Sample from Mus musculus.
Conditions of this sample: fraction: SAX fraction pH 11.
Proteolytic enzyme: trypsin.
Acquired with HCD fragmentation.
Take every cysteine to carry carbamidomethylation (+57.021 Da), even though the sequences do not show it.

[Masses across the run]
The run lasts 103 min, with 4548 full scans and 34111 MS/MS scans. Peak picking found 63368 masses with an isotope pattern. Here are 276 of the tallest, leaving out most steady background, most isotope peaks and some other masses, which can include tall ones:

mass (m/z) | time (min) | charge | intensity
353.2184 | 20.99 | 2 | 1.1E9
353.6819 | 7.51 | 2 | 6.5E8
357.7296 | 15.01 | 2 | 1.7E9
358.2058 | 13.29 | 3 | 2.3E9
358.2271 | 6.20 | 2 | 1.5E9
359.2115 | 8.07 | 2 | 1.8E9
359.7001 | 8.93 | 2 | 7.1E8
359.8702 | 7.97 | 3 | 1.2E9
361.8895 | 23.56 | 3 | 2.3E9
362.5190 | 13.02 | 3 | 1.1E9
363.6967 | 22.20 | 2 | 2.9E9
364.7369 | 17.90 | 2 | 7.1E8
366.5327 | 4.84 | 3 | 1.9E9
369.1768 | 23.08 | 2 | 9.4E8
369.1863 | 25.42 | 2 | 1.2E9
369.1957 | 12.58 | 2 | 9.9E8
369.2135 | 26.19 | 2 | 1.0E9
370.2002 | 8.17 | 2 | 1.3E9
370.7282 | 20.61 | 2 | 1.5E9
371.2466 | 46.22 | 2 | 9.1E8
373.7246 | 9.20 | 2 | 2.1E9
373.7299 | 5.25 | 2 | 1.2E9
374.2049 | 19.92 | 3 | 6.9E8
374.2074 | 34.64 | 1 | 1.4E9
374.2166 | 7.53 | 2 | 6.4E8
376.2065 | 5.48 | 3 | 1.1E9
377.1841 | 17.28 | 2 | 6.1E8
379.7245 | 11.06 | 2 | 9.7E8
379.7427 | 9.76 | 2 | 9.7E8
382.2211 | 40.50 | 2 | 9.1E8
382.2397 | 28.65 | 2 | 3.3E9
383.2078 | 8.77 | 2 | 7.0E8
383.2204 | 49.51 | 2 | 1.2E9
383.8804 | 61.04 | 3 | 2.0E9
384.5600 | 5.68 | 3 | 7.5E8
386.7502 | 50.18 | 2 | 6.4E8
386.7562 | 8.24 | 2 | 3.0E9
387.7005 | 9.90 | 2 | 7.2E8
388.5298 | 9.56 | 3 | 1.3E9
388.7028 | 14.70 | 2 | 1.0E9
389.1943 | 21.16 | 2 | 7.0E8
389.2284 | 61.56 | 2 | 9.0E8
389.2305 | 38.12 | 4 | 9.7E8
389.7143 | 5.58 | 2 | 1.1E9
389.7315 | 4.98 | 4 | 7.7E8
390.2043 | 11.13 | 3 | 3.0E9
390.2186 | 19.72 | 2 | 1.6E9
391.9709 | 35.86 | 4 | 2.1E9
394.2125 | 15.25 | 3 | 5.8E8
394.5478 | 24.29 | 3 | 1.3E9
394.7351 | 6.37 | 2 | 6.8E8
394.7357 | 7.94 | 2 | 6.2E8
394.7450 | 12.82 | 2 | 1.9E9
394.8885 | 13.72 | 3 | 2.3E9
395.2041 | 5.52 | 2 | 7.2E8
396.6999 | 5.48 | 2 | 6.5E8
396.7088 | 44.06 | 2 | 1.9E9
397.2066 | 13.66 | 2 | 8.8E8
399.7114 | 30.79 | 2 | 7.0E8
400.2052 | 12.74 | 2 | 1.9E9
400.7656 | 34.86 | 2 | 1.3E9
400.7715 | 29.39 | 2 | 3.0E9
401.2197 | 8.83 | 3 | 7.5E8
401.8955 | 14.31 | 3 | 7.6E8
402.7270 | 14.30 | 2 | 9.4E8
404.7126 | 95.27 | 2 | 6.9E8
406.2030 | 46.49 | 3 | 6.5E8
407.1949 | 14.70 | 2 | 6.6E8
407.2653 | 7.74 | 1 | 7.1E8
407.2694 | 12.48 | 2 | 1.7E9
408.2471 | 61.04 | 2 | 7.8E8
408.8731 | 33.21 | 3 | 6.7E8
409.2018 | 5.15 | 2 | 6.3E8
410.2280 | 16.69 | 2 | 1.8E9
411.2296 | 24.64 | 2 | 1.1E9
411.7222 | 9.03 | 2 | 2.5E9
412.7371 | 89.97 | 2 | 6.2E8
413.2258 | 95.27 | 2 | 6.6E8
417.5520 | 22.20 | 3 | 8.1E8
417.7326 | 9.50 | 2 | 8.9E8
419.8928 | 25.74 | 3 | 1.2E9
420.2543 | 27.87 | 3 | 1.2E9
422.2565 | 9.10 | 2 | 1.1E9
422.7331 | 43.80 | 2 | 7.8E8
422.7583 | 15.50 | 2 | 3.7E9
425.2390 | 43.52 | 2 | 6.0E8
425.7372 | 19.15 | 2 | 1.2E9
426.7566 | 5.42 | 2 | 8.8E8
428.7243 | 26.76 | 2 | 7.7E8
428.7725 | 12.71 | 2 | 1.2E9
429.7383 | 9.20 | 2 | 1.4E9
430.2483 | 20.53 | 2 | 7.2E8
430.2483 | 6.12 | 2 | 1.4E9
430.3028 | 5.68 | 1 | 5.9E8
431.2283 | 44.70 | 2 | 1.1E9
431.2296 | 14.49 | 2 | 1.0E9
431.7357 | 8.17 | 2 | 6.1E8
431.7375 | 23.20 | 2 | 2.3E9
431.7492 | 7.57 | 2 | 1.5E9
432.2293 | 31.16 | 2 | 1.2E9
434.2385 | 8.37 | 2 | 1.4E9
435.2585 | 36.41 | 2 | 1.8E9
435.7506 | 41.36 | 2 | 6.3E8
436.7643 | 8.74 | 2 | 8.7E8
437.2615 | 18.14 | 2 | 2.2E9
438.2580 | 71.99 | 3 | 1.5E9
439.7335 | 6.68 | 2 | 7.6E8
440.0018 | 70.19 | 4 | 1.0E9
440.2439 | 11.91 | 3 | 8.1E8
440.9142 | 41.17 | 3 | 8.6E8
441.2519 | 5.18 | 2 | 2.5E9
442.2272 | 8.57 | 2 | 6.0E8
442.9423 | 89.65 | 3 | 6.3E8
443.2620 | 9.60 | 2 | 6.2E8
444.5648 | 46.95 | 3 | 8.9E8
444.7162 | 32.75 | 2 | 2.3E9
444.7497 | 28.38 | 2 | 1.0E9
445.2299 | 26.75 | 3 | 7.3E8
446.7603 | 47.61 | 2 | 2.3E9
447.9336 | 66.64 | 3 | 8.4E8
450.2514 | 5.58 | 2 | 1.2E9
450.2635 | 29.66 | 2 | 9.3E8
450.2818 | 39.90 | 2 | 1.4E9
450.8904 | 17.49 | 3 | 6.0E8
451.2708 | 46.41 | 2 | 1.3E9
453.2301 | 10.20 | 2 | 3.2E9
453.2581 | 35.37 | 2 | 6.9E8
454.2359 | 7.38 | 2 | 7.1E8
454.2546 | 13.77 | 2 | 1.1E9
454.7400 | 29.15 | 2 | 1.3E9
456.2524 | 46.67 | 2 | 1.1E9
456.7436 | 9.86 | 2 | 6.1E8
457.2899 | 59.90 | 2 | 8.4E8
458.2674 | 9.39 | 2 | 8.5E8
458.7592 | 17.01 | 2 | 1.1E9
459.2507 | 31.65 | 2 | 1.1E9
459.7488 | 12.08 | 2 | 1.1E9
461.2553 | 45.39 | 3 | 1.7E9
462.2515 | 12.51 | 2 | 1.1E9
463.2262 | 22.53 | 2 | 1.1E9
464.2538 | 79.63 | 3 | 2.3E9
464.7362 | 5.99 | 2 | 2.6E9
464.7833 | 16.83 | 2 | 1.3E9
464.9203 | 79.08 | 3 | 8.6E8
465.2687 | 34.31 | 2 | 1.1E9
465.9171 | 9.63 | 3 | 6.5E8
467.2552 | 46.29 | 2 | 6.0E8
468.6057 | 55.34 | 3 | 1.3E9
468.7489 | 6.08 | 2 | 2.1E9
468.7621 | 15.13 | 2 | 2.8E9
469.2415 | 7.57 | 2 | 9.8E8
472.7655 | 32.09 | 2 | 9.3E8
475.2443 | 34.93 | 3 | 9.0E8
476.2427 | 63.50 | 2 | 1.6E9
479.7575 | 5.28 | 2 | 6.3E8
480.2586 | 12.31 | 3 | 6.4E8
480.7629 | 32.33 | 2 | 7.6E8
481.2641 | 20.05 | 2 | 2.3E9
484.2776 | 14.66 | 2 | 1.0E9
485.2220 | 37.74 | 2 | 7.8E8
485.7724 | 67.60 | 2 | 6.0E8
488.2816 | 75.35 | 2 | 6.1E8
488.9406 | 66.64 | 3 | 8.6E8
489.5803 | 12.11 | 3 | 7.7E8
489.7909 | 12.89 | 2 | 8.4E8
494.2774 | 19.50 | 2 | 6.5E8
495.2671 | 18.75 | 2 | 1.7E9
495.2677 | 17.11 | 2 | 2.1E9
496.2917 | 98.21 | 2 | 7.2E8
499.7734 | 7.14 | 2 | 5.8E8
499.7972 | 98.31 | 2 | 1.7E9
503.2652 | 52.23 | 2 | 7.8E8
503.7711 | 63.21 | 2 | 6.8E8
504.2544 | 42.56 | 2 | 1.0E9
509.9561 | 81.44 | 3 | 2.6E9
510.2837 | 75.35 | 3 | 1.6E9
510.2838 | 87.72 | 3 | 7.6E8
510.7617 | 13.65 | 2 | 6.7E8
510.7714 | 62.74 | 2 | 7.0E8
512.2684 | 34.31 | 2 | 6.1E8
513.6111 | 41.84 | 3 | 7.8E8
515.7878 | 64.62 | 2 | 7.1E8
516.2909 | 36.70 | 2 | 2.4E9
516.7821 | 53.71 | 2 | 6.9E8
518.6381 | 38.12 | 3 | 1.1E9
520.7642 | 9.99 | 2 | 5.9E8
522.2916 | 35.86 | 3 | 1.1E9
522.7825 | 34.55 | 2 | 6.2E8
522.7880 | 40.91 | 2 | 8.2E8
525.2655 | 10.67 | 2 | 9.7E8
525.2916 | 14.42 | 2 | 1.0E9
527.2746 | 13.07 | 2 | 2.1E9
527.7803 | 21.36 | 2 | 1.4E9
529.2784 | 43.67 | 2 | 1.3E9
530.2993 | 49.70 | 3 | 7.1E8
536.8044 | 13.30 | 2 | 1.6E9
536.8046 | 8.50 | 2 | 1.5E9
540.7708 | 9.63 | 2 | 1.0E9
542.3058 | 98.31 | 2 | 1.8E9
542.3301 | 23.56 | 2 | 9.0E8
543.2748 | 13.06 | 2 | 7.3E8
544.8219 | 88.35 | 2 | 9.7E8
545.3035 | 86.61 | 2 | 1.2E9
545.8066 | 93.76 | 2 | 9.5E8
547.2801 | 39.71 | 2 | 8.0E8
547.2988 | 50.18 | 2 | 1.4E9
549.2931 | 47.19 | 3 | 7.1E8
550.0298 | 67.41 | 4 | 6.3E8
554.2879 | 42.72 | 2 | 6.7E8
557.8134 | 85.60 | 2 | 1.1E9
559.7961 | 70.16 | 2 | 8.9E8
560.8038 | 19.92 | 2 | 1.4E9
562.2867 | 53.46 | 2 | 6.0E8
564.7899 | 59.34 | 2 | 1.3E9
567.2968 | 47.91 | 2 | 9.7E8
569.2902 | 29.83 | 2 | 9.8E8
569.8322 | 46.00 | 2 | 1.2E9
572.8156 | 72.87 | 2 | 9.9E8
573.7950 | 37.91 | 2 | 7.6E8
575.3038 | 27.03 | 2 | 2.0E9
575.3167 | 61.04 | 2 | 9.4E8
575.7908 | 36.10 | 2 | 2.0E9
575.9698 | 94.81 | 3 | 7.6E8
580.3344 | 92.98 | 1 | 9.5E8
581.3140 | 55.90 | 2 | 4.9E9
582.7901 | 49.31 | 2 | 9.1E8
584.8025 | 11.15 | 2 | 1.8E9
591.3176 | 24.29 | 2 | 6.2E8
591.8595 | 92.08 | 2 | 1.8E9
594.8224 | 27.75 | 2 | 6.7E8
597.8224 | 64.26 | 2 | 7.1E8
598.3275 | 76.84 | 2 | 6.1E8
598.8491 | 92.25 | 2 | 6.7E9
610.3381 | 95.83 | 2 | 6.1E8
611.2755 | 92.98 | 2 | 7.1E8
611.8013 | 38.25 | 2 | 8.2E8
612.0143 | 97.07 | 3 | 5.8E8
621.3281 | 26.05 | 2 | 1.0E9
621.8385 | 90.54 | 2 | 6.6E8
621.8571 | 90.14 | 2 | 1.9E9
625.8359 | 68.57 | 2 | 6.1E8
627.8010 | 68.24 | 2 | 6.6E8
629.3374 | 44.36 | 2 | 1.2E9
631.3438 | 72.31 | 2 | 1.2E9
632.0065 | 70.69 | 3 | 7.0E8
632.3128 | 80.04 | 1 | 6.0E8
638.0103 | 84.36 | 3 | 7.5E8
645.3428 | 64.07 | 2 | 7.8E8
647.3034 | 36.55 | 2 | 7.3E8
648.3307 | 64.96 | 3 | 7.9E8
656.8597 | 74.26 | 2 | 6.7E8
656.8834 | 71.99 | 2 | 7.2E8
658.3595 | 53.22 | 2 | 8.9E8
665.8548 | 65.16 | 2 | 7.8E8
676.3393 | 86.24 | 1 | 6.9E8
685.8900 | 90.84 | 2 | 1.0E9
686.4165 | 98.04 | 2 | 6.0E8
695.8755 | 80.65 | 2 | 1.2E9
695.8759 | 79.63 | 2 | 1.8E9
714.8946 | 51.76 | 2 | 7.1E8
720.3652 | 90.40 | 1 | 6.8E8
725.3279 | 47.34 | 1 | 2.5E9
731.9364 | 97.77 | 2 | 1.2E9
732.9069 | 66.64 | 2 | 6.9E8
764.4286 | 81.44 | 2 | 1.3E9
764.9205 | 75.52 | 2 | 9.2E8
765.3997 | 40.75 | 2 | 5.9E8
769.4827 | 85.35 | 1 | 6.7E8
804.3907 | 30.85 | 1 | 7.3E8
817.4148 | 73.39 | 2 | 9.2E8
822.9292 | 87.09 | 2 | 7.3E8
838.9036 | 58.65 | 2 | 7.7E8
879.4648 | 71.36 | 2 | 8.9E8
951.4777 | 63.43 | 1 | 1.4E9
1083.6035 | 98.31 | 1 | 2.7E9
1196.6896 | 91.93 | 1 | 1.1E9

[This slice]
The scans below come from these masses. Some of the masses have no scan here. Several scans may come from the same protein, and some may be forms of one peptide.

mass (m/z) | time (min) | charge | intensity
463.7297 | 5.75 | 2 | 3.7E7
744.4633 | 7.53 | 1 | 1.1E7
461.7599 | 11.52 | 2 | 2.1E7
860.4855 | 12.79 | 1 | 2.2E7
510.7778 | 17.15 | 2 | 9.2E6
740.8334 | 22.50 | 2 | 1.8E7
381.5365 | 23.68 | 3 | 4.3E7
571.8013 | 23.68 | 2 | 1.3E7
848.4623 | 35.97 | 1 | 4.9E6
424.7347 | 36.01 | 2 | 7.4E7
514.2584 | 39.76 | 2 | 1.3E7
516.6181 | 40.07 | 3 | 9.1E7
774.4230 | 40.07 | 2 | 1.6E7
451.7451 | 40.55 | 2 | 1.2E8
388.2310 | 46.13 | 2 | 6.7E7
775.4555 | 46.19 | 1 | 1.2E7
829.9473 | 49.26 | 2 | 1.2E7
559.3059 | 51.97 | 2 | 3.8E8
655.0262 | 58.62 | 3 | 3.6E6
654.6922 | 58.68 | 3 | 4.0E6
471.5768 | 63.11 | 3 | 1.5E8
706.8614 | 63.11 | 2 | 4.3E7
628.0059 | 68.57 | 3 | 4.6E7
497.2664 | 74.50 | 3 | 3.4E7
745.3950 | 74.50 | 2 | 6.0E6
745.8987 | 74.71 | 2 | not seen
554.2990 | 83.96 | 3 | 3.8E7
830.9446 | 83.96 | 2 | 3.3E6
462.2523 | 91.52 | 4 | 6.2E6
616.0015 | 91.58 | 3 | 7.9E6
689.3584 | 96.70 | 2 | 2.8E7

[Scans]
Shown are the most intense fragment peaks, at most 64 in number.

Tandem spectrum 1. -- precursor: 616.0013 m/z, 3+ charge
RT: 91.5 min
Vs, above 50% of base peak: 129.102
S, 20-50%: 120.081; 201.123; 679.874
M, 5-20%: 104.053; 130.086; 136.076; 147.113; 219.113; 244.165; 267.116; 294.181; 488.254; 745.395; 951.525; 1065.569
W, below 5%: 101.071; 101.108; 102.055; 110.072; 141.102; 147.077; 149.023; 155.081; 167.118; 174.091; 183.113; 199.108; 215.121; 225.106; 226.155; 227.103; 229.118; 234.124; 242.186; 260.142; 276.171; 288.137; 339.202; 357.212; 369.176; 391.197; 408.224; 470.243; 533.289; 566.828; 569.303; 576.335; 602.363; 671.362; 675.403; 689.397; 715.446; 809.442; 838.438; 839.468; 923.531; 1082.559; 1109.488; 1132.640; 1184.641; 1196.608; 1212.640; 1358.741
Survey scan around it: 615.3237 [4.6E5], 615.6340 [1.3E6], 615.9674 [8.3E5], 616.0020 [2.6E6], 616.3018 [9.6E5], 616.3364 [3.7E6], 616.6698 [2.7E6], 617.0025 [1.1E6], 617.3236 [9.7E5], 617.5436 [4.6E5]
Marked peaks:
- imm. K, 101.108
- imm. E, 102.055
- imm. M, 104.053
- imm. F, 120.081
- y1-H2O, 129.102
- y1-NH3, 130.086
- y1, 147.113
- a2, 201.123
- b2, 229.118
- y2-H2O, 276.171
- y2, 294.181
- b3-H2O, 339.202
- b3, 357.212
- y3-NH3, 391.197
- y3, 408.224
- b4-H2O, 470.243
- b4, 488.254
- y10++, 566.828
- PESVR internal, 569.303
- y12-NH3++, 671.362
- y12++, 679.874
- y6, 689.397
- y13++, 745.395
- y14++, 809.442
- y10, 1132.640
- y12, 1358.741
Likeliest peptide: DLKMPESVRTPALNFK, 0.99

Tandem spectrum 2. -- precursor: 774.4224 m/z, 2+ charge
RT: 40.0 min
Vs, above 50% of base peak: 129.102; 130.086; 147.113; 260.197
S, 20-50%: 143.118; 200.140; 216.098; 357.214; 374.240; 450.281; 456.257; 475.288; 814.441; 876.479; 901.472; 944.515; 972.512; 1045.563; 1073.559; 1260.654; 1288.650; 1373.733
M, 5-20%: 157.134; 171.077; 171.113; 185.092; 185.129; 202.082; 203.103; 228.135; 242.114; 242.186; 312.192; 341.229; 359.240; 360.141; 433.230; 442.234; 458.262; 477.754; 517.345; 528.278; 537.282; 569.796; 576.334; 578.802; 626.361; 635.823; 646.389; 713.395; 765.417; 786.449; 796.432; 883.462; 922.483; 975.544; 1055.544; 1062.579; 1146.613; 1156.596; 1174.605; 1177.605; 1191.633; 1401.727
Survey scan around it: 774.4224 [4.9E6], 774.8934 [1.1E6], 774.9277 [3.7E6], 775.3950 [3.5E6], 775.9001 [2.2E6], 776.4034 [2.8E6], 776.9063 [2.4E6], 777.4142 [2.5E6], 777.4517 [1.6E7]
Marked peaks:
- y1-H2O, 129.102
- y1-NH3, 130.086
- GL-CO internal, 143.118
- y1, 147.113
- a2, 157.134
- GL internal, 171.113
- TT-H2O internal, 185.092
- b2, 185.129
- NL-CO internal, 200.140
- TT internal, 203.103
- TN internal, 216.098
- NL internal, 228.135
- y2-H2O, 242.186
- y2, 260.197
- b3, 341.229
- y3-NH3, 357.214
- y3, 374.240
- b9-H2O++, 442.234
- b4, 456.257
- y4-NH3, 458.262
- y4, 475.288
- b10-H2O++, 477.754
- b11-H2O++, 528.278
- b11++, 537.282
- y5, 576.334
- b12-H2O++, 578.802
- b6, 626.361
- b13-H2O++, 635.823
- b7, 713.395
- precursor-H2O++, 765.417
- a8, 786.449
- b8-H2O, 796.432
- b8, 814.441
- b9-H2O, 883.462
- b9, 901.472
- y9, 922.483
- a10, 944.515
- b10, 972.512
- a11, 1045.563
- b11-H2O, 1055.544
- b11, 1073.559
- a12, 1146.613
- b12-H2O, 1156.596
- b12, 1174.605
- a13, 1260.654
- b13, 1288.650
- a14, 1373.733
- b14, 1401.727
Likeliest peptide: IARDGLSTSATTNLK, 0.99

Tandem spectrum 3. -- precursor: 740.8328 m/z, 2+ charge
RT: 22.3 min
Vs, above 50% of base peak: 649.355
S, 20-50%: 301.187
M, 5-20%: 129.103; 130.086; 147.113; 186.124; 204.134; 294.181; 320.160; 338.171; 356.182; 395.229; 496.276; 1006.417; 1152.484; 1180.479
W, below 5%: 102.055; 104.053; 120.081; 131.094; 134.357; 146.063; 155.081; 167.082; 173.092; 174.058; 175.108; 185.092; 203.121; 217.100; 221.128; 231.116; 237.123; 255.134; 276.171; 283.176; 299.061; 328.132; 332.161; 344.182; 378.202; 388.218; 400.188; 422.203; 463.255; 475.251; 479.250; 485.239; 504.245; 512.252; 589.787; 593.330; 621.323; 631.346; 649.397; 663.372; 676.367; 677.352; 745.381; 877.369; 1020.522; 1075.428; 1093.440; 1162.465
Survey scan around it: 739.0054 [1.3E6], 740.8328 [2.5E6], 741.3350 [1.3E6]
Marked peaks:
- imm. E, 102.055
- imm. M, 104.053
- y1-H2O, 129.103
- y1-NH3, 130.086
- a1, 146.063
- y1, 147.113
- b1, 174.058
- y2-H2O, 186.124
- y2, 204.134
- y3-H2O, 283.176
- y3, 301.187
- y4, 388.218
- y5, 475.251
- y11++, 589.787
- b7, 877.369
- b8, 1006.417
- b9-H2O, 1075.428
- b9, 1093.440
- a10, 1152.484
- b10-H2O, 1162.465
- b10, 1180.479
Likeliest peptide: [Acetyl]-METRESTESSPGK, 0.99

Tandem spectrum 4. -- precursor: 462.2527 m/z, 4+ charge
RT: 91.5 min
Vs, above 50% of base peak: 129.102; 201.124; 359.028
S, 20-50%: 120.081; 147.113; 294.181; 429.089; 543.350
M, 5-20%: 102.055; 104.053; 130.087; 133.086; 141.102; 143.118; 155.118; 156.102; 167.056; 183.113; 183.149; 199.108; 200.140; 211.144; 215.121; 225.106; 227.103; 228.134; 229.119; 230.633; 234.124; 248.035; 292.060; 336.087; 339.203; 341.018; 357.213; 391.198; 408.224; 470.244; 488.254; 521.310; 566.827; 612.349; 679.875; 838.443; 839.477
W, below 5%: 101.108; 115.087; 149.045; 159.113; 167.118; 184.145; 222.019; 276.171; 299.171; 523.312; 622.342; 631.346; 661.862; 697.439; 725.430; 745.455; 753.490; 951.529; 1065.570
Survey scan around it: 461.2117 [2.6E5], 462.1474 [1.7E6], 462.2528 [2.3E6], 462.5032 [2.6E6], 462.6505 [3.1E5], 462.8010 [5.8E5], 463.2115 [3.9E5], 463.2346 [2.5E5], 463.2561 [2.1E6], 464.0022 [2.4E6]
Same neutral mass as scan 1, at another charge and at about the same time. The peaks in common include scan 1's b2, b3, b4, y1, y2, y3, y10++ and y12++.
Marked peaks:
- imm. K, 101.108
- imm. E, 102.055
- imm. M, 104.053
- imm. F, 120.081
- y1-H2O, 129.102
- y1-NH3, 130.087
- y1, 147.113
- a2, 201.124
- b2, 229.119
- y2-H2O, 276.171
- y2, 294.181
- ALN internal, 299.171
- b3-H2O, 339.203
- b3, 357.213
- y3-NH3, 391.198
- y3, 408.224
- b4-H2O, 470.244
- b4, 488.254
- y4, 521.310
- y9++, 523.312
- y10++, 566.827
- y11-H2O++, 622.342
- y11++, 631.346
- y12++, 679.875
Likeliest peptide: DLKMPESVRTPALNFK, 0.99

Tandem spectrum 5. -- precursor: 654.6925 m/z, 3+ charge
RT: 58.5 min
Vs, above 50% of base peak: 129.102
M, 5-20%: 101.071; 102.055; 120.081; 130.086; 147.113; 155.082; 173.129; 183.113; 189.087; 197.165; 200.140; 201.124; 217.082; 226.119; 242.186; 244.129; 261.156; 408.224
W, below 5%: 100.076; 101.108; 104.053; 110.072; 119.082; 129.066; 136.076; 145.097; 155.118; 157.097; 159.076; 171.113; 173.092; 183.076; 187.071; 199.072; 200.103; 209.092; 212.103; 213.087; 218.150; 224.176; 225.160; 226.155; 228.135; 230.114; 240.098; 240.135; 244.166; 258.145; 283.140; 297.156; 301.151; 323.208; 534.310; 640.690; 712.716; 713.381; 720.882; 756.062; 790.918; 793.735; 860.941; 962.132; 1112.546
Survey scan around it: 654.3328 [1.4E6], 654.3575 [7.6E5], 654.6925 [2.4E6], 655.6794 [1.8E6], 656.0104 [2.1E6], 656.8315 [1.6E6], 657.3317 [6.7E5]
Marked peaks:
- imm. Q, 101.071
- a1, 101.108
- imm. E, 102.055
- imm. F, 120.081
- y1-H2O, 129.102
- y1-NH3, 130.086
- y1, 147.113
- b2-H2O, 224.176
- b2-NH3, 225.160
- b2, 242.186
- y2-NH3, 244.129
- y2, 261.156
- y3, 408.224
- b13++, 720.882
Likeliest peptide: KLSISEQNAQRANLFNK as its M+1 isotope, 0.90

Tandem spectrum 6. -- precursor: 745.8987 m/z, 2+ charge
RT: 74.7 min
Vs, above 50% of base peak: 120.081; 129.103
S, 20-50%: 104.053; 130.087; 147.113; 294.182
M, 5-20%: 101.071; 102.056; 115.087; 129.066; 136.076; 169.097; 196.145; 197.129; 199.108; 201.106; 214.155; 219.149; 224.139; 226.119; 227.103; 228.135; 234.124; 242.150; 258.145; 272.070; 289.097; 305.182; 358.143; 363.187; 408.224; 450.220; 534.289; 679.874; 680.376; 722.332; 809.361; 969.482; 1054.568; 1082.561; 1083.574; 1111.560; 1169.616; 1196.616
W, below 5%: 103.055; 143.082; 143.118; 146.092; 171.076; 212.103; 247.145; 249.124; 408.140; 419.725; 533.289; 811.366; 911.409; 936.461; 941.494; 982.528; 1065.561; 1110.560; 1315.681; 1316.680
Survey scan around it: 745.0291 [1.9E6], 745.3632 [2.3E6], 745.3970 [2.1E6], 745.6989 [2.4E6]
Marked peaks:
- imm. E, 102.056
- imm. M, 104.053
- imm. F, 120.081
- y1-H2O, 129.103
- y1-NH3, 130.087
- y1, 147.113
- PA internal, 169.097
- TP internal, 199.108
- a2, 201.106
- PE internal, 227.103
- LN internal, 228.135
- y2, 294.182
- b3, 358.143
- y3, 408.224
- y12++, 679.874
- y12++ M+1, 680.376
- b9, 969.482
- a10, 1054.568
- b10, 1082.561
- b10 M+1, 1083.574
- b11, 1196.616
Likeliest peptide: MPESVRTPALNFK as its M+1 isotope, 0.99

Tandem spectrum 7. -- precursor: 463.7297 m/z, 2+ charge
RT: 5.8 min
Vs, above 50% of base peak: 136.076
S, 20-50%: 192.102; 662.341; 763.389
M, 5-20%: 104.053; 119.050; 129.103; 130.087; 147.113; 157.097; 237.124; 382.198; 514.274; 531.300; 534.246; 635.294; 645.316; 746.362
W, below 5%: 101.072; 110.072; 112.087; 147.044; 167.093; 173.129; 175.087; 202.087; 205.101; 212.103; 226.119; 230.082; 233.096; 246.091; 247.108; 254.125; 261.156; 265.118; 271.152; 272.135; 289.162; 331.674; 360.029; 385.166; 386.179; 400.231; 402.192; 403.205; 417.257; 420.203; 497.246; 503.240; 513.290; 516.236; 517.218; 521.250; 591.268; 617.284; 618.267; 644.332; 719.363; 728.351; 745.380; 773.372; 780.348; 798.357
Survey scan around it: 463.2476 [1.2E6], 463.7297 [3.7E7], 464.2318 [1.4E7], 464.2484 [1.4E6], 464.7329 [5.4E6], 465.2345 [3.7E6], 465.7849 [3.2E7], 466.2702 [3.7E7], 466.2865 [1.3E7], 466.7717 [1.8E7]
Marked peaks:
- imm. M, 104.053
- imm. R-NH3, 112.087
- y1-H2O, 129.103
- y1-NH3, 130.087
- imm. Y, 136.076
- y1, 147.113
- TM-CO internal, 205.101
- TM internal, 233.096
- a2, 237.124
- MN internal, 246.091
- b2-H2O, 247.108
- y2, 261.156
- b2, 265.118
- NR internal, 271.152
- y5++, 331.674
- y6++, 382.198
- y3-NH3, 400.231
- MNR internal, 402.192
- y3, 417.257
- TMNR internal, 503.240
- y4-H2O, 513.290
- y4-NH3, 514.274
- MNRN internal, 516.236
- y4, 531.300
- y5-NH3, 645.316
- y5, 662.341
- y6-H2O, 745.380
- y6-NH3, 746.362
- y6, 763.389
- b6, 780.348
Likeliest peptide: YTMNRNK, 0.99

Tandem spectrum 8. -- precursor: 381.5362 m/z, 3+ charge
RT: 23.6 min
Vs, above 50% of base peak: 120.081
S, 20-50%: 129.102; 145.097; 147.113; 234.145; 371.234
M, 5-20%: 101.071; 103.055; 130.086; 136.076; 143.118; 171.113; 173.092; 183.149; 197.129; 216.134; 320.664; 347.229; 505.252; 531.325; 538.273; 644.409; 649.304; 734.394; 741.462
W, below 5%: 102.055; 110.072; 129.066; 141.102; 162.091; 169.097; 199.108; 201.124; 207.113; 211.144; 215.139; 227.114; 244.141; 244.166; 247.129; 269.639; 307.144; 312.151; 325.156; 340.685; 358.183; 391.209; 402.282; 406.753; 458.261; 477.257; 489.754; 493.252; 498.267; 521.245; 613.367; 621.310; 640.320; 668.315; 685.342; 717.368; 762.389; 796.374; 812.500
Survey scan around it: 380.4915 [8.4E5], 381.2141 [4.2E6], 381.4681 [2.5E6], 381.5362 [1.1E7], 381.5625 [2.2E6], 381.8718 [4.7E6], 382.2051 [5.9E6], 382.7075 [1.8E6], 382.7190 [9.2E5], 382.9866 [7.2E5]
Marked peaks:
- imm. Q, 101.071
- imm. F, 120.081
- y1-H2O, 129.102
- y1-NH3, 130.086
- imm. Y, 136.076
- y1, 147.113
- IS internal, 201.124
- a2, 207.113
- y2-H2O, 216.134
- y2, 234.145
- SR internal, 244.141
- y3, 347.229
- SRN internal, 358.183
- b3, 391.209
- y4-NH3, 458.261
- a4, 477.257
- y8-NH3++, 489.754
- y8++, 498.267
- b4, 505.252
- SRNY internal, 521.245
- a5, 640.320
- b5, 668.315
- b6, 796.374
Likeliest peptide: FSRNYQISK, 0.99

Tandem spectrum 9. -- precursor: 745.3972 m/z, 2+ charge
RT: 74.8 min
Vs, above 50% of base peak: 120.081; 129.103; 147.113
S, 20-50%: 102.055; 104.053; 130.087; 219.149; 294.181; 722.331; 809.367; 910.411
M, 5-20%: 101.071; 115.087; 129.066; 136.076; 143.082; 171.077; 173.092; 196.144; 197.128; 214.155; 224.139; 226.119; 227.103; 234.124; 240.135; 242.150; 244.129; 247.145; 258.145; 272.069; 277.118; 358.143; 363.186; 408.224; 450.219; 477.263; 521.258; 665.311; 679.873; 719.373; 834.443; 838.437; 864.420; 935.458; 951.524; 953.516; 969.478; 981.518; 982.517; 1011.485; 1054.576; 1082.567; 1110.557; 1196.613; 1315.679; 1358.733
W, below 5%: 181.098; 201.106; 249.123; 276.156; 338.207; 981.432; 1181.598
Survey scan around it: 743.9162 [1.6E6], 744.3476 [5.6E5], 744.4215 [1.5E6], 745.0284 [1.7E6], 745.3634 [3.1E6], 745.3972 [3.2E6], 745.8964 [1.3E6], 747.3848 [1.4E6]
Compared with scan 4, the neutral mass is about 356.20 Da lighter. Shared peaks include scan 4's y1, y2, y3 and y12++.
Marked peaks:
- imm. E, 102.055
- imm. M, 104.053
- imm. F, 120.081
- y1-H2O, 129.103
- y1-NH3, 130.087
- y1, 147.113
- a2, 201.106
- y2, 294.181
- b3, 358.143
- y3, 408.224
- y12++, 679.873
- b9, 969.478
- a10, 1054.576
- b10, 1082.567
- b11, 1196.613
- y12, 1358.733
Likeliest peptide: MPESVRTPALNFK, 0.99

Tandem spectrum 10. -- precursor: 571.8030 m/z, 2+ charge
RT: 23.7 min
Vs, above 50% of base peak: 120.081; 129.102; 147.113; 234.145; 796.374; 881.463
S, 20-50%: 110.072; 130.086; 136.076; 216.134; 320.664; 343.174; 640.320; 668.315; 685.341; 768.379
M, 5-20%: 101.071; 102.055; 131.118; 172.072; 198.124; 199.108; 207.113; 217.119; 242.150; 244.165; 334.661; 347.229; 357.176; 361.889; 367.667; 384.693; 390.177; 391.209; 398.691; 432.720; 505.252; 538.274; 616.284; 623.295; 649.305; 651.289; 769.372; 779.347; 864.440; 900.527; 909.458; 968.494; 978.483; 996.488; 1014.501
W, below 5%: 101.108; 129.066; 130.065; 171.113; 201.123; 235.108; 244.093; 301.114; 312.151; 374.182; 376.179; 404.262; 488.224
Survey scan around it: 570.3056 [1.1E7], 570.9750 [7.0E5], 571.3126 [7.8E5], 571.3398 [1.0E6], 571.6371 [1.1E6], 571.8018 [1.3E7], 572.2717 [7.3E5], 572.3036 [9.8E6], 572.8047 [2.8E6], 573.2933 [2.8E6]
Same neutral mass as scan 8, at another charge and at about the same time. The peaks in common include scan 8's b3, b4, b5, b6, y1, y2 and y3.
Marked peaks:
- imm. Q, 101.071
- imm. K, 101.108
- imm. F, 120.081
- y1-H2O, 129.102
- y1-NH3, 130.086
- imm. Y, 136.076
- y1, 147.113
- IS internal, 201.123
- a2, 207.113
- y2-H2O, 216.134
- y2-NH3, 217.119
- y2, 234.145
- b2, 235.108
- QI internal, 242.150
- b5++, 334.661
- y3, 347.229
- b3-NH3, 374.182
- b6-NH3++, 390.177
- b3, 391.209
- b6++, 398.691
- b4-NH3, 488.224
- b4, 505.252
- a5, 640.320
- b5-NH3, 651.289
- b5, 668.315
- a6, 768.379
- b6-NH3, 779.347
- b6, 796.374
- a7, 881.463
- b7, 909.458
- a8, 968.494
- b8-H2O, 978.483
- b8, 996.488
Likeliest peptide: FSRNYQISK, 0.99

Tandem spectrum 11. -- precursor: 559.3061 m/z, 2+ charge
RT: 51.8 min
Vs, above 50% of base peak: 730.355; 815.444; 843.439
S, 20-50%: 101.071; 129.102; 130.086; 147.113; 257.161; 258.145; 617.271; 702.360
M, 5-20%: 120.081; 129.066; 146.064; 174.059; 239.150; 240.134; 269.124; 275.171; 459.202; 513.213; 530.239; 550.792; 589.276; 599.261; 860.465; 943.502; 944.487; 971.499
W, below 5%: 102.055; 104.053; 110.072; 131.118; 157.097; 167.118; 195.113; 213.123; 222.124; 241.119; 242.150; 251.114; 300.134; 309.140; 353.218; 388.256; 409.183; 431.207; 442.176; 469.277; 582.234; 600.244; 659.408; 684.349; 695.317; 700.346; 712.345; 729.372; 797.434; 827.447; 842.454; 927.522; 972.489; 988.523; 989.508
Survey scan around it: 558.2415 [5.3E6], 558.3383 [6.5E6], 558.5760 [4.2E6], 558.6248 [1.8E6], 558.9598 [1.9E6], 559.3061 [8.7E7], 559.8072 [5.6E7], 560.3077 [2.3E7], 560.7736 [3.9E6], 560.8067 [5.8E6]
Marked peaks:
- imm. Q, 101.071
- imm. E, 102.055
- imm. M, 104.053
- y1-H2O, 129.102
- y1-NH3, 130.086
- a1, 146.064
- y1, 147.113
- b1, 174.059
- IQ internal, 242.150
- y2-H2O, 257.161
- y2-NH3, 258.145
- y2, 275.171
- b5-H2O++, 300.134
- b5++, 309.140
- y3, 388.256
- a3, 431.207
- b3-NH3, 442.176
- b3, 459.202
- b4-NH3, 513.213
- b4, 530.239
- precursor-NH3++, 550.792
- a5, 589.276
- b5-H2O, 599.261
- b5-NH3, 600.244
- b5, 617.271
- y6, 659.408
- a6, 702.360
- b6-H2O, 712.345
- b6, 730.355
- a7, 815.444
- b7, 843.439
- y8-NH3, 927.522
- a8, 943.502
- b8, 971.499
Likeliest peptide: [Acetyl]-MERASLIQK, 0.99

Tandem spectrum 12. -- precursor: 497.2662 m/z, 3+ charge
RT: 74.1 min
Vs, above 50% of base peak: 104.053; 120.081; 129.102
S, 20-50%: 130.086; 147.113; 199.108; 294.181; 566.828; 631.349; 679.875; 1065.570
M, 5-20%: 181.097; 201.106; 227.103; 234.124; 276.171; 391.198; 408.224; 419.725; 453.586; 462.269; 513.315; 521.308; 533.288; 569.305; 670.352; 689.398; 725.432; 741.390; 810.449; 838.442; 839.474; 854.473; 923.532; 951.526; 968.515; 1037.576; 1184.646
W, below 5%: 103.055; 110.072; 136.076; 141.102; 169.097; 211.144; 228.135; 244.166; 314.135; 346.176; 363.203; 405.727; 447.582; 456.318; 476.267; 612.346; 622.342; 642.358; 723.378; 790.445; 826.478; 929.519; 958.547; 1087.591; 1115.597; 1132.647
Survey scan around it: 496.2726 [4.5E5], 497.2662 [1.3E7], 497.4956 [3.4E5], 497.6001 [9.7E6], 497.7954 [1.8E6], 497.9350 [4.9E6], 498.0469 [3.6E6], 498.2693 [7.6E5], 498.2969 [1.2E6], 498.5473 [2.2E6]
The same neutral mass as scan 9, in a different charge state. Recurring here: scan 9's y1, y2, y3 and y12++.
Marked peaks:
- imm. M, 104.053
- imm. F, 120.081
- y1-H2O, 129.102
- y1-NH3, 130.086
- PA-CO internal, 141.102
- y1, 147.113
- PA internal, 169.097
- TP-H2O internal, 181.097
- TP internal, 199.108
- a2, 201.106
- PE internal, 227.103
- LN internal, 228.135
- y2-H2O, 276.171
- y2, 294.181
- PES internal, 314.135
- y3-NH3, 391.198
- y3, 408.224
- y12+++, 453.586
- y4, 521.308
- y10++, 566.828
- PESVR internal, 569.305
- y11-H2O++, 622.342
- y11++, 631.349
- PESVRT internal, 670.352
- y12++, 679.875
- y6, 689.398
- y7, 790.445
- y8-NH3, 929.519
- y10, 1132.647
Likeliest peptide: MPESVRTPALNFK, 0.99

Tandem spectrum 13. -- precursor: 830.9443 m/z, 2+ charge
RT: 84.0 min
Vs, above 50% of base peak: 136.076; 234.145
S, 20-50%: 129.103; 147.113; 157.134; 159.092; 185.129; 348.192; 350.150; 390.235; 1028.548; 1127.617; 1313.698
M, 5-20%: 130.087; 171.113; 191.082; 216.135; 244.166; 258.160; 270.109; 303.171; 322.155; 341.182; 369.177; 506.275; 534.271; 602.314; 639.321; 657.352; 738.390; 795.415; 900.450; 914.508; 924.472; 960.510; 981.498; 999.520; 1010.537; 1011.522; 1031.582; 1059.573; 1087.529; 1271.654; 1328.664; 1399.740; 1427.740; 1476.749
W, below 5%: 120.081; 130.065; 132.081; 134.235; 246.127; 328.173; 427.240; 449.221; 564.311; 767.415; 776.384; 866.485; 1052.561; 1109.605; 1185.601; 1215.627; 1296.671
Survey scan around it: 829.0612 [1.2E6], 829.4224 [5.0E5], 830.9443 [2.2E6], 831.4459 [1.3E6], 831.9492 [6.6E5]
Marked peaks:
- y1-H2O, 129.103
- y1-NH3, 130.087
- imm. Y, 136.076
- y1, 147.113
- a2, 157.134
- imm. W, 159.092
- b2, 185.129
- y2-H2O, 216.135
- y2, 234.145
- PDG internal, 270.109
- YW-CO internal, 322.155
- NGR internal, 328.173
- b3, 348.192
- YW internal, 350.150
- VPDG internal, 369.177
- y4, 390.235
- VNGR internal, 427.240
- YWV internal, 449.221
- a4, 506.275
- b4, 534.271
- y11++, 564.311
- y6, 602.314
- y12++, 657.352
- y9, 914.508
- b8, 960.510
- y10-H2O, 1010.537
- y10-NH3, 1011.522
- y10, 1028.548
- a9, 1031.582
- b9, 1059.573
- y11-H2O, 1109.605
- y11, 1127.617
- b11, 1271.654
- y12-NH3, 1296.671
- y12, 1313.698
- b12, 1328.664
- a13, 1399.740
- b13, 1427.740
- y13, 1476.749
Likeliest peptide: ALYWVNGRVPDGVSK, 0.99

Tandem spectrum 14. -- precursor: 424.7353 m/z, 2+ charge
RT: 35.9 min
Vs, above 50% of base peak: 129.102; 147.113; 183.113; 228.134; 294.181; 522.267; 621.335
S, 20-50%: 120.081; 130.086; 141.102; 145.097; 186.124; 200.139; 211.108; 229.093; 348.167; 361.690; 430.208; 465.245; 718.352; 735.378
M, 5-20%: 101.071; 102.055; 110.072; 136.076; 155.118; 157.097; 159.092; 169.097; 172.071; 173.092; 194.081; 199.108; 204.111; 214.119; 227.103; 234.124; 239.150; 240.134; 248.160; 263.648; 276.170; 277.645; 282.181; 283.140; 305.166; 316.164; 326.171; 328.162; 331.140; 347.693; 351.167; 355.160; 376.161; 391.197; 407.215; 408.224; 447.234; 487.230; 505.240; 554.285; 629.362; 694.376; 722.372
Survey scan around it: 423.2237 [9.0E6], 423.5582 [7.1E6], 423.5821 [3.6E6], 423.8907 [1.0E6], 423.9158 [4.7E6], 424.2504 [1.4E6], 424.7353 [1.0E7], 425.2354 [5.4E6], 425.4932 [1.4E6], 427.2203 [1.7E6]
Marked peaks:
- imm. F, 120.081
- y1-H2O, 129.102
- y1-NH3, 130.086
- y1, 147.113
- VG internal, 157.097
- GN internal, 172.071
- NV-CO internal, 186.124
- a2, 200.139
- b2-NH3, 211.108
- NV internal, 214.119
- b2, 228.134
- GGN internal, 229.093
- y2-H2O, 276.170
- y2, 294.181
- NVGG internal, 328.162
- GGNF internal, 376.161
- y3-NH3, 391.197
- y3, 408.224
- y4-H2O, 447.234
- y4, 465.245
- y5-NH3, 505.240
- y5, 522.267
- y6, 621.335
- y7-NH3, 718.352
- y7, 735.378
Likeliest peptide: LNVGGNFK, 0.99

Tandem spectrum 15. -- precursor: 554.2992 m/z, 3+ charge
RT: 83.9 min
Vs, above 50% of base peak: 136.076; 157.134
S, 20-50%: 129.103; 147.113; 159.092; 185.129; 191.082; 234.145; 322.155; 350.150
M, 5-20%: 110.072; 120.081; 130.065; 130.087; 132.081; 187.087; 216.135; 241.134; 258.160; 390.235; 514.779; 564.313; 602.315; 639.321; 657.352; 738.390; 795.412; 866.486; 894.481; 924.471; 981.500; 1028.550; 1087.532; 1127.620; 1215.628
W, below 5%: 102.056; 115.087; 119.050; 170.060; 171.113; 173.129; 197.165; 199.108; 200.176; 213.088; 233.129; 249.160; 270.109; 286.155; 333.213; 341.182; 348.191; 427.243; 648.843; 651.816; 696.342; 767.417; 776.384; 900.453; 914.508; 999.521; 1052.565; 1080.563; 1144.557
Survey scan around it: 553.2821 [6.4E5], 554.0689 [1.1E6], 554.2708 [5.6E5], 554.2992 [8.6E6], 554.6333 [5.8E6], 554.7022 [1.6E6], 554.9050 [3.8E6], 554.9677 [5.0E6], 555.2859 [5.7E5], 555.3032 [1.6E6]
Same neutral mass as scan 13, at another charge and at about the same time. Shared peaks include scan 13's y2, y4, y6, y9, y10, y11, y11++ and y12++.
Marked peaks:
- y1-H2O, 129.103
- y1-NH3, 130.087
- imm. Y, 136.076
- y1, 147.113
- a2, 157.134
- imm. W, 159.092
- b2, 185.129
- PD internal, 213.088
- y2-H2O, 216.135
- y2, 234.145
- WV-CO internal, 258.160
- PDG internal, 270.109
- WV internal, 286.155
- YW-CO internal, 322.155
- y3, 333.213
- b3, 348.191
- YW internal, 350.150
- y4, 390.235
- VNGR internal, 427.243
- y10++, 514.779
- y11++, 564.313
- y6, 602.315
- y12-NH3++, 648.843
- y12++, 657.352
- y9, 914.508
- y10, 1028.550
- y11, 1127.620
Likeliest peptide: ALYWVNGRVPDGVSK, 0.99

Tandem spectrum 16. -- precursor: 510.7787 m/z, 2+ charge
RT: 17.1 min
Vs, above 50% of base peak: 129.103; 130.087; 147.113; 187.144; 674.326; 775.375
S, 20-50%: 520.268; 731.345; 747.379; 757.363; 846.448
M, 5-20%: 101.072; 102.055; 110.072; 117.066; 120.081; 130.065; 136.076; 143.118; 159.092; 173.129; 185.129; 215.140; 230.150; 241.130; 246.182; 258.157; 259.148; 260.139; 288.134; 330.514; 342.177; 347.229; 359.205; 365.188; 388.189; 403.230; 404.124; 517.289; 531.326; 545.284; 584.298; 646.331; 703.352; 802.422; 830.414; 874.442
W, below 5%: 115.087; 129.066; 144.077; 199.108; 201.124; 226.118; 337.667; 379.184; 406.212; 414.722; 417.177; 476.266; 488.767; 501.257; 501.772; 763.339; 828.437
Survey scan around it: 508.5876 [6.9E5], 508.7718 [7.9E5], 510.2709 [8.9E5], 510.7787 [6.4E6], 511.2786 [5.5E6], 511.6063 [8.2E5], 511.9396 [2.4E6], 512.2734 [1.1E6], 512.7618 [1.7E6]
Marked peaks:
- imm. E, 102.055
- y1-H2O, 129.103
- y1-NH3, 130.087
- y1, 147.113
- imm. W, 159.092
- TV-CO internal, 173.129
- TV internal, 201.124
- b2-NH3, 241.130
- y2, 246.182
- b2, 258.157
- TW-CO internal, 260.139
- TW internal, 288.134
- b5++, 337.667
- b3-NH3, 342.177
- y3, 347.229
- b3, 359.205
- b6-H2O++, 379.184
- b6++, 388.189
- TWE internal, 417.177
- precursor-H2O++, 501.772
- a4, 517.289
- b4, 545.284
- a5, 646.331
- b5, 674.326
- a6, 747.379
- b6-H2O, 757.363
- b6, 775.375
- a7, 846.448
- b7, 874.442
Likeliest peptide: TRTWETVK, 0.99

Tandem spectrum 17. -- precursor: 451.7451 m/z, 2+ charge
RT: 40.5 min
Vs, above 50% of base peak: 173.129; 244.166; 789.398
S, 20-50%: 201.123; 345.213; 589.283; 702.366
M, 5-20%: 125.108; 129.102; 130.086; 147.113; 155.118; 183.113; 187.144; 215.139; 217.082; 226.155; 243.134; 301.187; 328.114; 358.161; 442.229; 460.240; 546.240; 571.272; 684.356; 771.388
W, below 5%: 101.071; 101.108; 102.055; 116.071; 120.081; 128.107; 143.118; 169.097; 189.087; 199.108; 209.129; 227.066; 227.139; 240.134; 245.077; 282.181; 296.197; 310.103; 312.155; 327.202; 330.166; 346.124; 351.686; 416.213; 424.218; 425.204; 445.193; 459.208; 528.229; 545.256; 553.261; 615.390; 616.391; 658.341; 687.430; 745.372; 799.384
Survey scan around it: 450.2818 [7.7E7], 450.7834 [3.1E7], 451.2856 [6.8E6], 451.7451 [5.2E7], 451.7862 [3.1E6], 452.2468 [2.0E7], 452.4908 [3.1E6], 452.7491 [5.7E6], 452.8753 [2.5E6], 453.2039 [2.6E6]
Marked peaks:
- imm. K, 101.108
- imm. E, 102.055
- y1-H2O, 129.102
- y1-NH3, 130.086
- y1, 147.113
- a2, 173.129
- b2-H2O, 183.113
- DT-CO internal, 189.087
- TP internal, 199.108
- b2, 201.123
- LE-CO internal, 215.139
- DT internal, 217.082
- y2-H2O, 226.155
- ED-H2O internal, 227.066
- y2-NH3, 227.139
- LE internal, 243.134
- y2, 244.166
- ED internal, 245.077
- b3-H2O, 296.197
- SLE-H2O internal, 312.155
- y3-H2O, 327.202
- EDT-H2O internal, 328.114
- SLE internal, 330.166
- y3, 345.213
- EDT internal, 346.124
- y6++, 351.686
- LED internal, 358.161
- y4-H2O, 442.229
- SLED internal, 445.193
- LEDT internal, 459.208
- y4, 460.240
- y5-H2O, 571.272
- y5, 589.283
- y6-H2O, 684.356
- y6, 702.366
- y7-H2O, 771.388
- y7, 789.398
Likeliest peptide: LSLEDTPK, 0.99

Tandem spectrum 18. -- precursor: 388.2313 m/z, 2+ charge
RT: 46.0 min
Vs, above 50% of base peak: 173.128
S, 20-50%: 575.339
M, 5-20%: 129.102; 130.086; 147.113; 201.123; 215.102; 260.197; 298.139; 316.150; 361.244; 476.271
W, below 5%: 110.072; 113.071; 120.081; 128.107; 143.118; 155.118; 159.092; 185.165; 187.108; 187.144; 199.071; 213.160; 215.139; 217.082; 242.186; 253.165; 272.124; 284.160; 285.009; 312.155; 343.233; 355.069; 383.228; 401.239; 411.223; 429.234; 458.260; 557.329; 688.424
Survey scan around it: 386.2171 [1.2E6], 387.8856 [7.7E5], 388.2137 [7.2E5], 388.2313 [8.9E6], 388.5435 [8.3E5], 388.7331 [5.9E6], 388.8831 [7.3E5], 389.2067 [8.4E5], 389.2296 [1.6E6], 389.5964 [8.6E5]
Marked peaks:
- y1-H2O, 129.102
- y1-NH3, 130.086
- y1, 147.113
- a2, 173.128
- LV-CO internal, 185.165
- VD-CO internal, 187.108
- TL-CO internal, 187.144
- DT-H2O internal, 199.071
- b2, 201.123
- LV internal, 213.160
- VD internal, 215.102
- TL internal, 215.139
- DT internal, 217.082
- y2-H2O, 242.186
- y2, 260.197
- VDT-H2O internal, 298.139
- VDT internal, 316.150
- y3-H2O, 343.233
- y3, 361.244
- LVDT internal, 429.234
- y4-H2O, 458.260
- y4, 476.271
- y5-H2O, 557.329
- y5, 575.339
- y6, 688.424
Likeliest peptide: SLVDTLK, 0.95

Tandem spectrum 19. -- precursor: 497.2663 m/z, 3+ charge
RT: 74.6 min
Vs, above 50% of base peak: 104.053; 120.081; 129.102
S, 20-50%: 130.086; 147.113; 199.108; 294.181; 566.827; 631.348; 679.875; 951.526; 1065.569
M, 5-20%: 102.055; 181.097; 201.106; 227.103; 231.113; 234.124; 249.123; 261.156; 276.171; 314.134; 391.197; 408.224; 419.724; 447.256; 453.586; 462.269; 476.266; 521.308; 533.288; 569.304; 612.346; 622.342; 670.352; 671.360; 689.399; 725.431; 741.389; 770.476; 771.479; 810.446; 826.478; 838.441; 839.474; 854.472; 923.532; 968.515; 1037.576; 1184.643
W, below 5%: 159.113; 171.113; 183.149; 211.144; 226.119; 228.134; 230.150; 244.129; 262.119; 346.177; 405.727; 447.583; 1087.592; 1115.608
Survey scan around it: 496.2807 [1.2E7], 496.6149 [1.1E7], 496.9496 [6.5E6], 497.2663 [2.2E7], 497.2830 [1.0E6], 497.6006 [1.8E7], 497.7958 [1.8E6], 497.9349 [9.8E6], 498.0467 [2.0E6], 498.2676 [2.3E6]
The same precursor as scan 12. Recurring here: scan 12's y2, y3, y4, y6, y10++, y11++, y12++ and y12+++.
Marked peaks:
- imm. E, 102.055
- imm. M, 104.053
- imm. F, 120.081
- y1-H2O, 129.102
- y1-NH3, 130.086
- y1, 147.113
- TP-CO internal, 171.113
- TP-H2O internal, 181.097
- TP internal, 199.108
- a2, 201.106
- PE internal, 227.103
- LN internal, 228.134
- NF-CO internal, 234.124
- y4++, 261.156
- NF internal, 262.119
- y2-H2O, 276.171
- y2, 294.181
- PES internal, 314.134
- y3-NH3, 391.197
- y3, 408.224
- y12+++, 453.586
- y4, 521.308
- y10++, 566.827
- PESVR internal, 569.304
- y11-H2O++, 622.342
- y11++, 631.348
- PESVRT internal, 670.352
- y12-NH3++, 671.360
- y12++, 679.875
- y6, 689.399
Likeliest peptide: MPESVRTPALNFK, 0.99

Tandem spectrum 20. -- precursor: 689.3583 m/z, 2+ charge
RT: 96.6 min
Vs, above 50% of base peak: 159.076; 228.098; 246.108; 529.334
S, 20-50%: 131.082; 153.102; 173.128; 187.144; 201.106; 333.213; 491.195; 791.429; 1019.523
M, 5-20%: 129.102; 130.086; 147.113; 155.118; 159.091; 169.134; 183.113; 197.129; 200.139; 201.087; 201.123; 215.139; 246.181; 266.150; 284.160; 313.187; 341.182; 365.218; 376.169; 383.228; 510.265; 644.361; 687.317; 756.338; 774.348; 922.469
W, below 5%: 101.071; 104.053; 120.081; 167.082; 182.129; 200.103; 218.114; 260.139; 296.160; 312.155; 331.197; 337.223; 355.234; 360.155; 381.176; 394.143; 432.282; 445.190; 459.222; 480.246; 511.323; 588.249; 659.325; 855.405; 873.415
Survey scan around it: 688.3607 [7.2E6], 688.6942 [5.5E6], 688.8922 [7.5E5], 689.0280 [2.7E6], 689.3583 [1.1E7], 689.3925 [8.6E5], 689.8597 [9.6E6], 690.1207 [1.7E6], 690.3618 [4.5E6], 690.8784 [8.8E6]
Marked peaks:
- imm. M, 104.053
- imm. F, 120.081
- y1-H2O, 129.102
- y1-NH3, 130.086
- a2, 131.082
- y1, 147.113
- b2, 159.076
- PV-CO internal, 169.134
- SL-CO internal, 173.128
- SL-H2O internal, 183.113
- PV internal, 197.129
- SL internal, 201.123
- a3, 218.114
- b3-H2O, 228.098
- b3, 246.108
- y2, 246.181
- PVS-H2O internal, 266.150
- PVS internal, 284.160
- DPV internal, 312.155
- y3, 333.213
- b4-H2O, 341.182
- FDP internal, 360.155
- PMF internal, 376.169
- PVSV internal, 383.228
- MFD internal, 394.143
- y4, 432.282
- FDPV internal, 459.222
- PMFD internal, 491.195
- y9++, 510.265
- y5-H2O, 511.323
- y5, 529.334
- PMFDP internal, 588.249
- y6, 644.361
- PMFDPV internal, 687.317
- y7, 791.429
- y8, 922.469
- y9, 1019.523
Likeliest peptide: SASLPMFDPVSVK, 0.99

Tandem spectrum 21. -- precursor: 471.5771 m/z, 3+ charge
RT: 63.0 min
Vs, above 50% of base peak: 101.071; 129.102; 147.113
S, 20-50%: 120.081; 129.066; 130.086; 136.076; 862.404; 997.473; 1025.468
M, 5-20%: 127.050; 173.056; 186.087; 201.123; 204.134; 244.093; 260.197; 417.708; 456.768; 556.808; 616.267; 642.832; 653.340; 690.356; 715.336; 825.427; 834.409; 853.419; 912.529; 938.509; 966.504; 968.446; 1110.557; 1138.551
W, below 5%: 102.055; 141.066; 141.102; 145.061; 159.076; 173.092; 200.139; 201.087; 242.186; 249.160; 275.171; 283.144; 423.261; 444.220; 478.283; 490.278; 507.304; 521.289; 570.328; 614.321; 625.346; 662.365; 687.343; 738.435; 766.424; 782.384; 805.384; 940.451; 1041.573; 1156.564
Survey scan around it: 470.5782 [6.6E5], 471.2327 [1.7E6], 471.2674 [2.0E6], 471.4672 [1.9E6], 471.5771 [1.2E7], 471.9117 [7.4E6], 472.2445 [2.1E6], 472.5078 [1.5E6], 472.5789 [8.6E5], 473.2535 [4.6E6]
Marked peaks:
- a2, 101.071
- imm. E, 102.055
- imm. F, 120.081
- b2, 129.066
- y1-H2O, 129.102
- y1-NH3, 130.086
- imm. Y, 136.076
- GD-CO internal, 145.061
- y1, 147.113
- GD internal, 173.056
- AE-CO internal, 173.092
- b3, 186.087
- AE internal, 201.087
- y2-H2O, 242.186
- AGD internal, 244.093
- y2, 260.197
- y3, 423.261
- AESR internal, 444.220
- y7++, 456.768
- SRVF internal, 490.278
- y8++, 521.289
- y9++, 556.808
- y4, 570.328
- y10++, 614.321
- y11++, 642.832
- y7, 912.529
- y8, 1041.573
Likeliest peptide: GAGDAESRVFYLK, 0.99

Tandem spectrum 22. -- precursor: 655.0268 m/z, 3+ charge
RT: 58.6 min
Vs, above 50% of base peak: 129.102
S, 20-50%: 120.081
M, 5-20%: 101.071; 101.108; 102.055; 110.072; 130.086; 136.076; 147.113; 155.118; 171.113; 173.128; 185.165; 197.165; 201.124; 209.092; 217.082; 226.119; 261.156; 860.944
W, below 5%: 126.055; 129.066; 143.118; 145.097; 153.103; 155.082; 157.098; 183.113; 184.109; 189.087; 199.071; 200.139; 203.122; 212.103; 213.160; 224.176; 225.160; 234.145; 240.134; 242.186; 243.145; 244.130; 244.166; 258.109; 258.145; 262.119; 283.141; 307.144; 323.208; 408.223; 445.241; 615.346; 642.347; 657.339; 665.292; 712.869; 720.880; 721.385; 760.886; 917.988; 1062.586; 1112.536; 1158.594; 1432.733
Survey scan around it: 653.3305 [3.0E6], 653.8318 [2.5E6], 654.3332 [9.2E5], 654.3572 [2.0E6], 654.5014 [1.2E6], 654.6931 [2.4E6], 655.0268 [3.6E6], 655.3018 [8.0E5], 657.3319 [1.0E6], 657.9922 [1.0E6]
Marked peaks:
- imm. Q, 101.071
- a1, 101.108
- imm. E, 102.055
- imm. F, 120.081
- y1-H2O, 129.102
- y1-NH3, 130.086
- y1, 147.113
- b2-H2O, 224.176
- b2-NH3, 225.160
- b2, 242.186
- y2-H2O, 243.145
- y2-NH3, 244.130
- y2, 261.156
- y3, 408.223
- b13++, 720.880
- b13++ M+1, 721.385
- y10-NH3, 1158.594
- y12, 1432.733
Likeliest peptide: KLSISEQNAQRANLFNK as its M+2 isotope, 0.90

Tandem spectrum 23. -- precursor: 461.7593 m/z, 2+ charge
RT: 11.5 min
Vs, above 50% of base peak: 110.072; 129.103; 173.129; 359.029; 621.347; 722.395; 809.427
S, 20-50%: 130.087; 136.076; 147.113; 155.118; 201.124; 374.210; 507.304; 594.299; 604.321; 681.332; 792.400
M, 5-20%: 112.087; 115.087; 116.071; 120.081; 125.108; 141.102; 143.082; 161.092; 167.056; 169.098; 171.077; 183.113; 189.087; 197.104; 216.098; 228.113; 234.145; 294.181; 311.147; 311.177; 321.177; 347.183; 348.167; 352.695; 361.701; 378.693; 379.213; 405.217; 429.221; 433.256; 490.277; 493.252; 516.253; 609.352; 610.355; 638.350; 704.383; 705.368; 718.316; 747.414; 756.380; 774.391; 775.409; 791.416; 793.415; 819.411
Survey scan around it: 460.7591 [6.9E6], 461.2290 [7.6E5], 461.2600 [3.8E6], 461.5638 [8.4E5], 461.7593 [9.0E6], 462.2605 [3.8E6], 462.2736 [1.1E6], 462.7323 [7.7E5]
Marked peaks:
- imm. R-NH3, 112.087
- imm. F, 120.081
- y1-H2O, 129.103
- y1-NH3, 130.087
- y1, 147.113
- ST-CO internal, 161.092
- ST-H2O internal, 171.077
- a2, 173.129
- b2-H2O, 183.113
- ST internal, 189.087
- b2, 201.124
- TN internal, 216.098
- y2, 294.181
- y5++, 311.177
- y6-H2O++, 352.695
- y6++, 361.701
- y7++, 405.217
- TNGR internal, 429.221
- y3-NH3, 433.256
- y4-NH3, 490.277
- y4, 507.304
- y5-NH3, 604.321
- y5, 621.347
- y6-H2O, 704.383
- y6-NH3, 705.368
- y6, 722.395
- y7-H2O, 791.416
- y7-NH3, 792.400
- y7, 809.427
Likeliest peptide: LSTNGRFK, 0.99

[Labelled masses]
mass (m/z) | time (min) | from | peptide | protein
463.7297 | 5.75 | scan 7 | YTMNRNK | Apob
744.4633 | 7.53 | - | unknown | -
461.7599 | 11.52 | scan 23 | LSTNGRFK | Apob
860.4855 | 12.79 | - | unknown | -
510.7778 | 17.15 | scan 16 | TRTWETVK | Nudt5
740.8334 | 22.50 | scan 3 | [Acetyl]-METRESTESSPGK | Nudt5
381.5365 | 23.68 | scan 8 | FSRNYQISK | Apob
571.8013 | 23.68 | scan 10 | FSRNYQISK | Apob
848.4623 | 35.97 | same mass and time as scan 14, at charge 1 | LNVGGNFK | Apob
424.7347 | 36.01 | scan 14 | LNVGGNFK | Apob
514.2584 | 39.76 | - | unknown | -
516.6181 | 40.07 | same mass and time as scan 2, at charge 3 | IARDGLSTSATTNLK | Apob
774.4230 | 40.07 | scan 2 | IARDGLSTSATTNLK | Apob
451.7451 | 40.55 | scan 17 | LSLEDTPK | Apob
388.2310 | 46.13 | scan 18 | SLVDTLK | Apob (or a close relative)
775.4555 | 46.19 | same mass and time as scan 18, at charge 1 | SLVDTLK | Apob (or a close relative)
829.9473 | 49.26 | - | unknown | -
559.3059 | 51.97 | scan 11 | [Acetyl]-MERASLIQK | Sfn
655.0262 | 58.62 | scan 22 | KLSISEQNAQRANLFNK as its M+2 isotope | Apob
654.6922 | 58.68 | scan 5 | KLSISEQNAQRANLFNK as its M+1 isotope | Apob
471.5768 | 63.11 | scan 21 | GAGDAESRVFYLK | Sfn
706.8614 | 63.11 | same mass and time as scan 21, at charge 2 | GAGDAESRVFYLK | Sfn
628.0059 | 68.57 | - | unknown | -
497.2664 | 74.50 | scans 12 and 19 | MPESVRTPALNFK | Apob
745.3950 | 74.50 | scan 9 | MPESVRTPALNFK | Apob
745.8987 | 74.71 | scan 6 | MPESVRTPALNFK as its M+1 isotope | Apob
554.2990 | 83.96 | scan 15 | ALYWVNGRVPDGVSK | Apob
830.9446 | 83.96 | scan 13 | ALYWVNGRVPDGVSK | Apob
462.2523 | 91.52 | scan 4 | DLKMPESVRTPALNFK | Apob
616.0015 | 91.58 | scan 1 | DLKMPESVRTPALNFK | Apob
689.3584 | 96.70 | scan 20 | SASLPMFDPVSVK | Apob

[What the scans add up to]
- Scans 1, 2, 4, 5, 6, 7, 8, 9, 10, 12, 13, 14, 15, 17, 18, 19, 20, 22 and 23: 12 peptides of Apolipoprotein B-100 (Apob, E9Q414). These scans cover residues 286-293, 334-350, 633-654, 718-732, 1028-1034, 1287-1293, 1309-1324, 1647-1661, 1684-1691 and 1821-1828 of its 4505 residues. 1 of the peptides could also come from a close relative.
- Scans 3 and 16: 2 peptides of ADP-sugar pyrophosphatase (Nudt5, Q9JKX6). These scans cover residues 1-13 and 42-49 of its 218 residues.
- Scans 11 and 21: 2 peptides of 14-3-3 protein sigma (Sfn, O70456). These scans cover residues 1-9 and 110-122 of its 248 residues.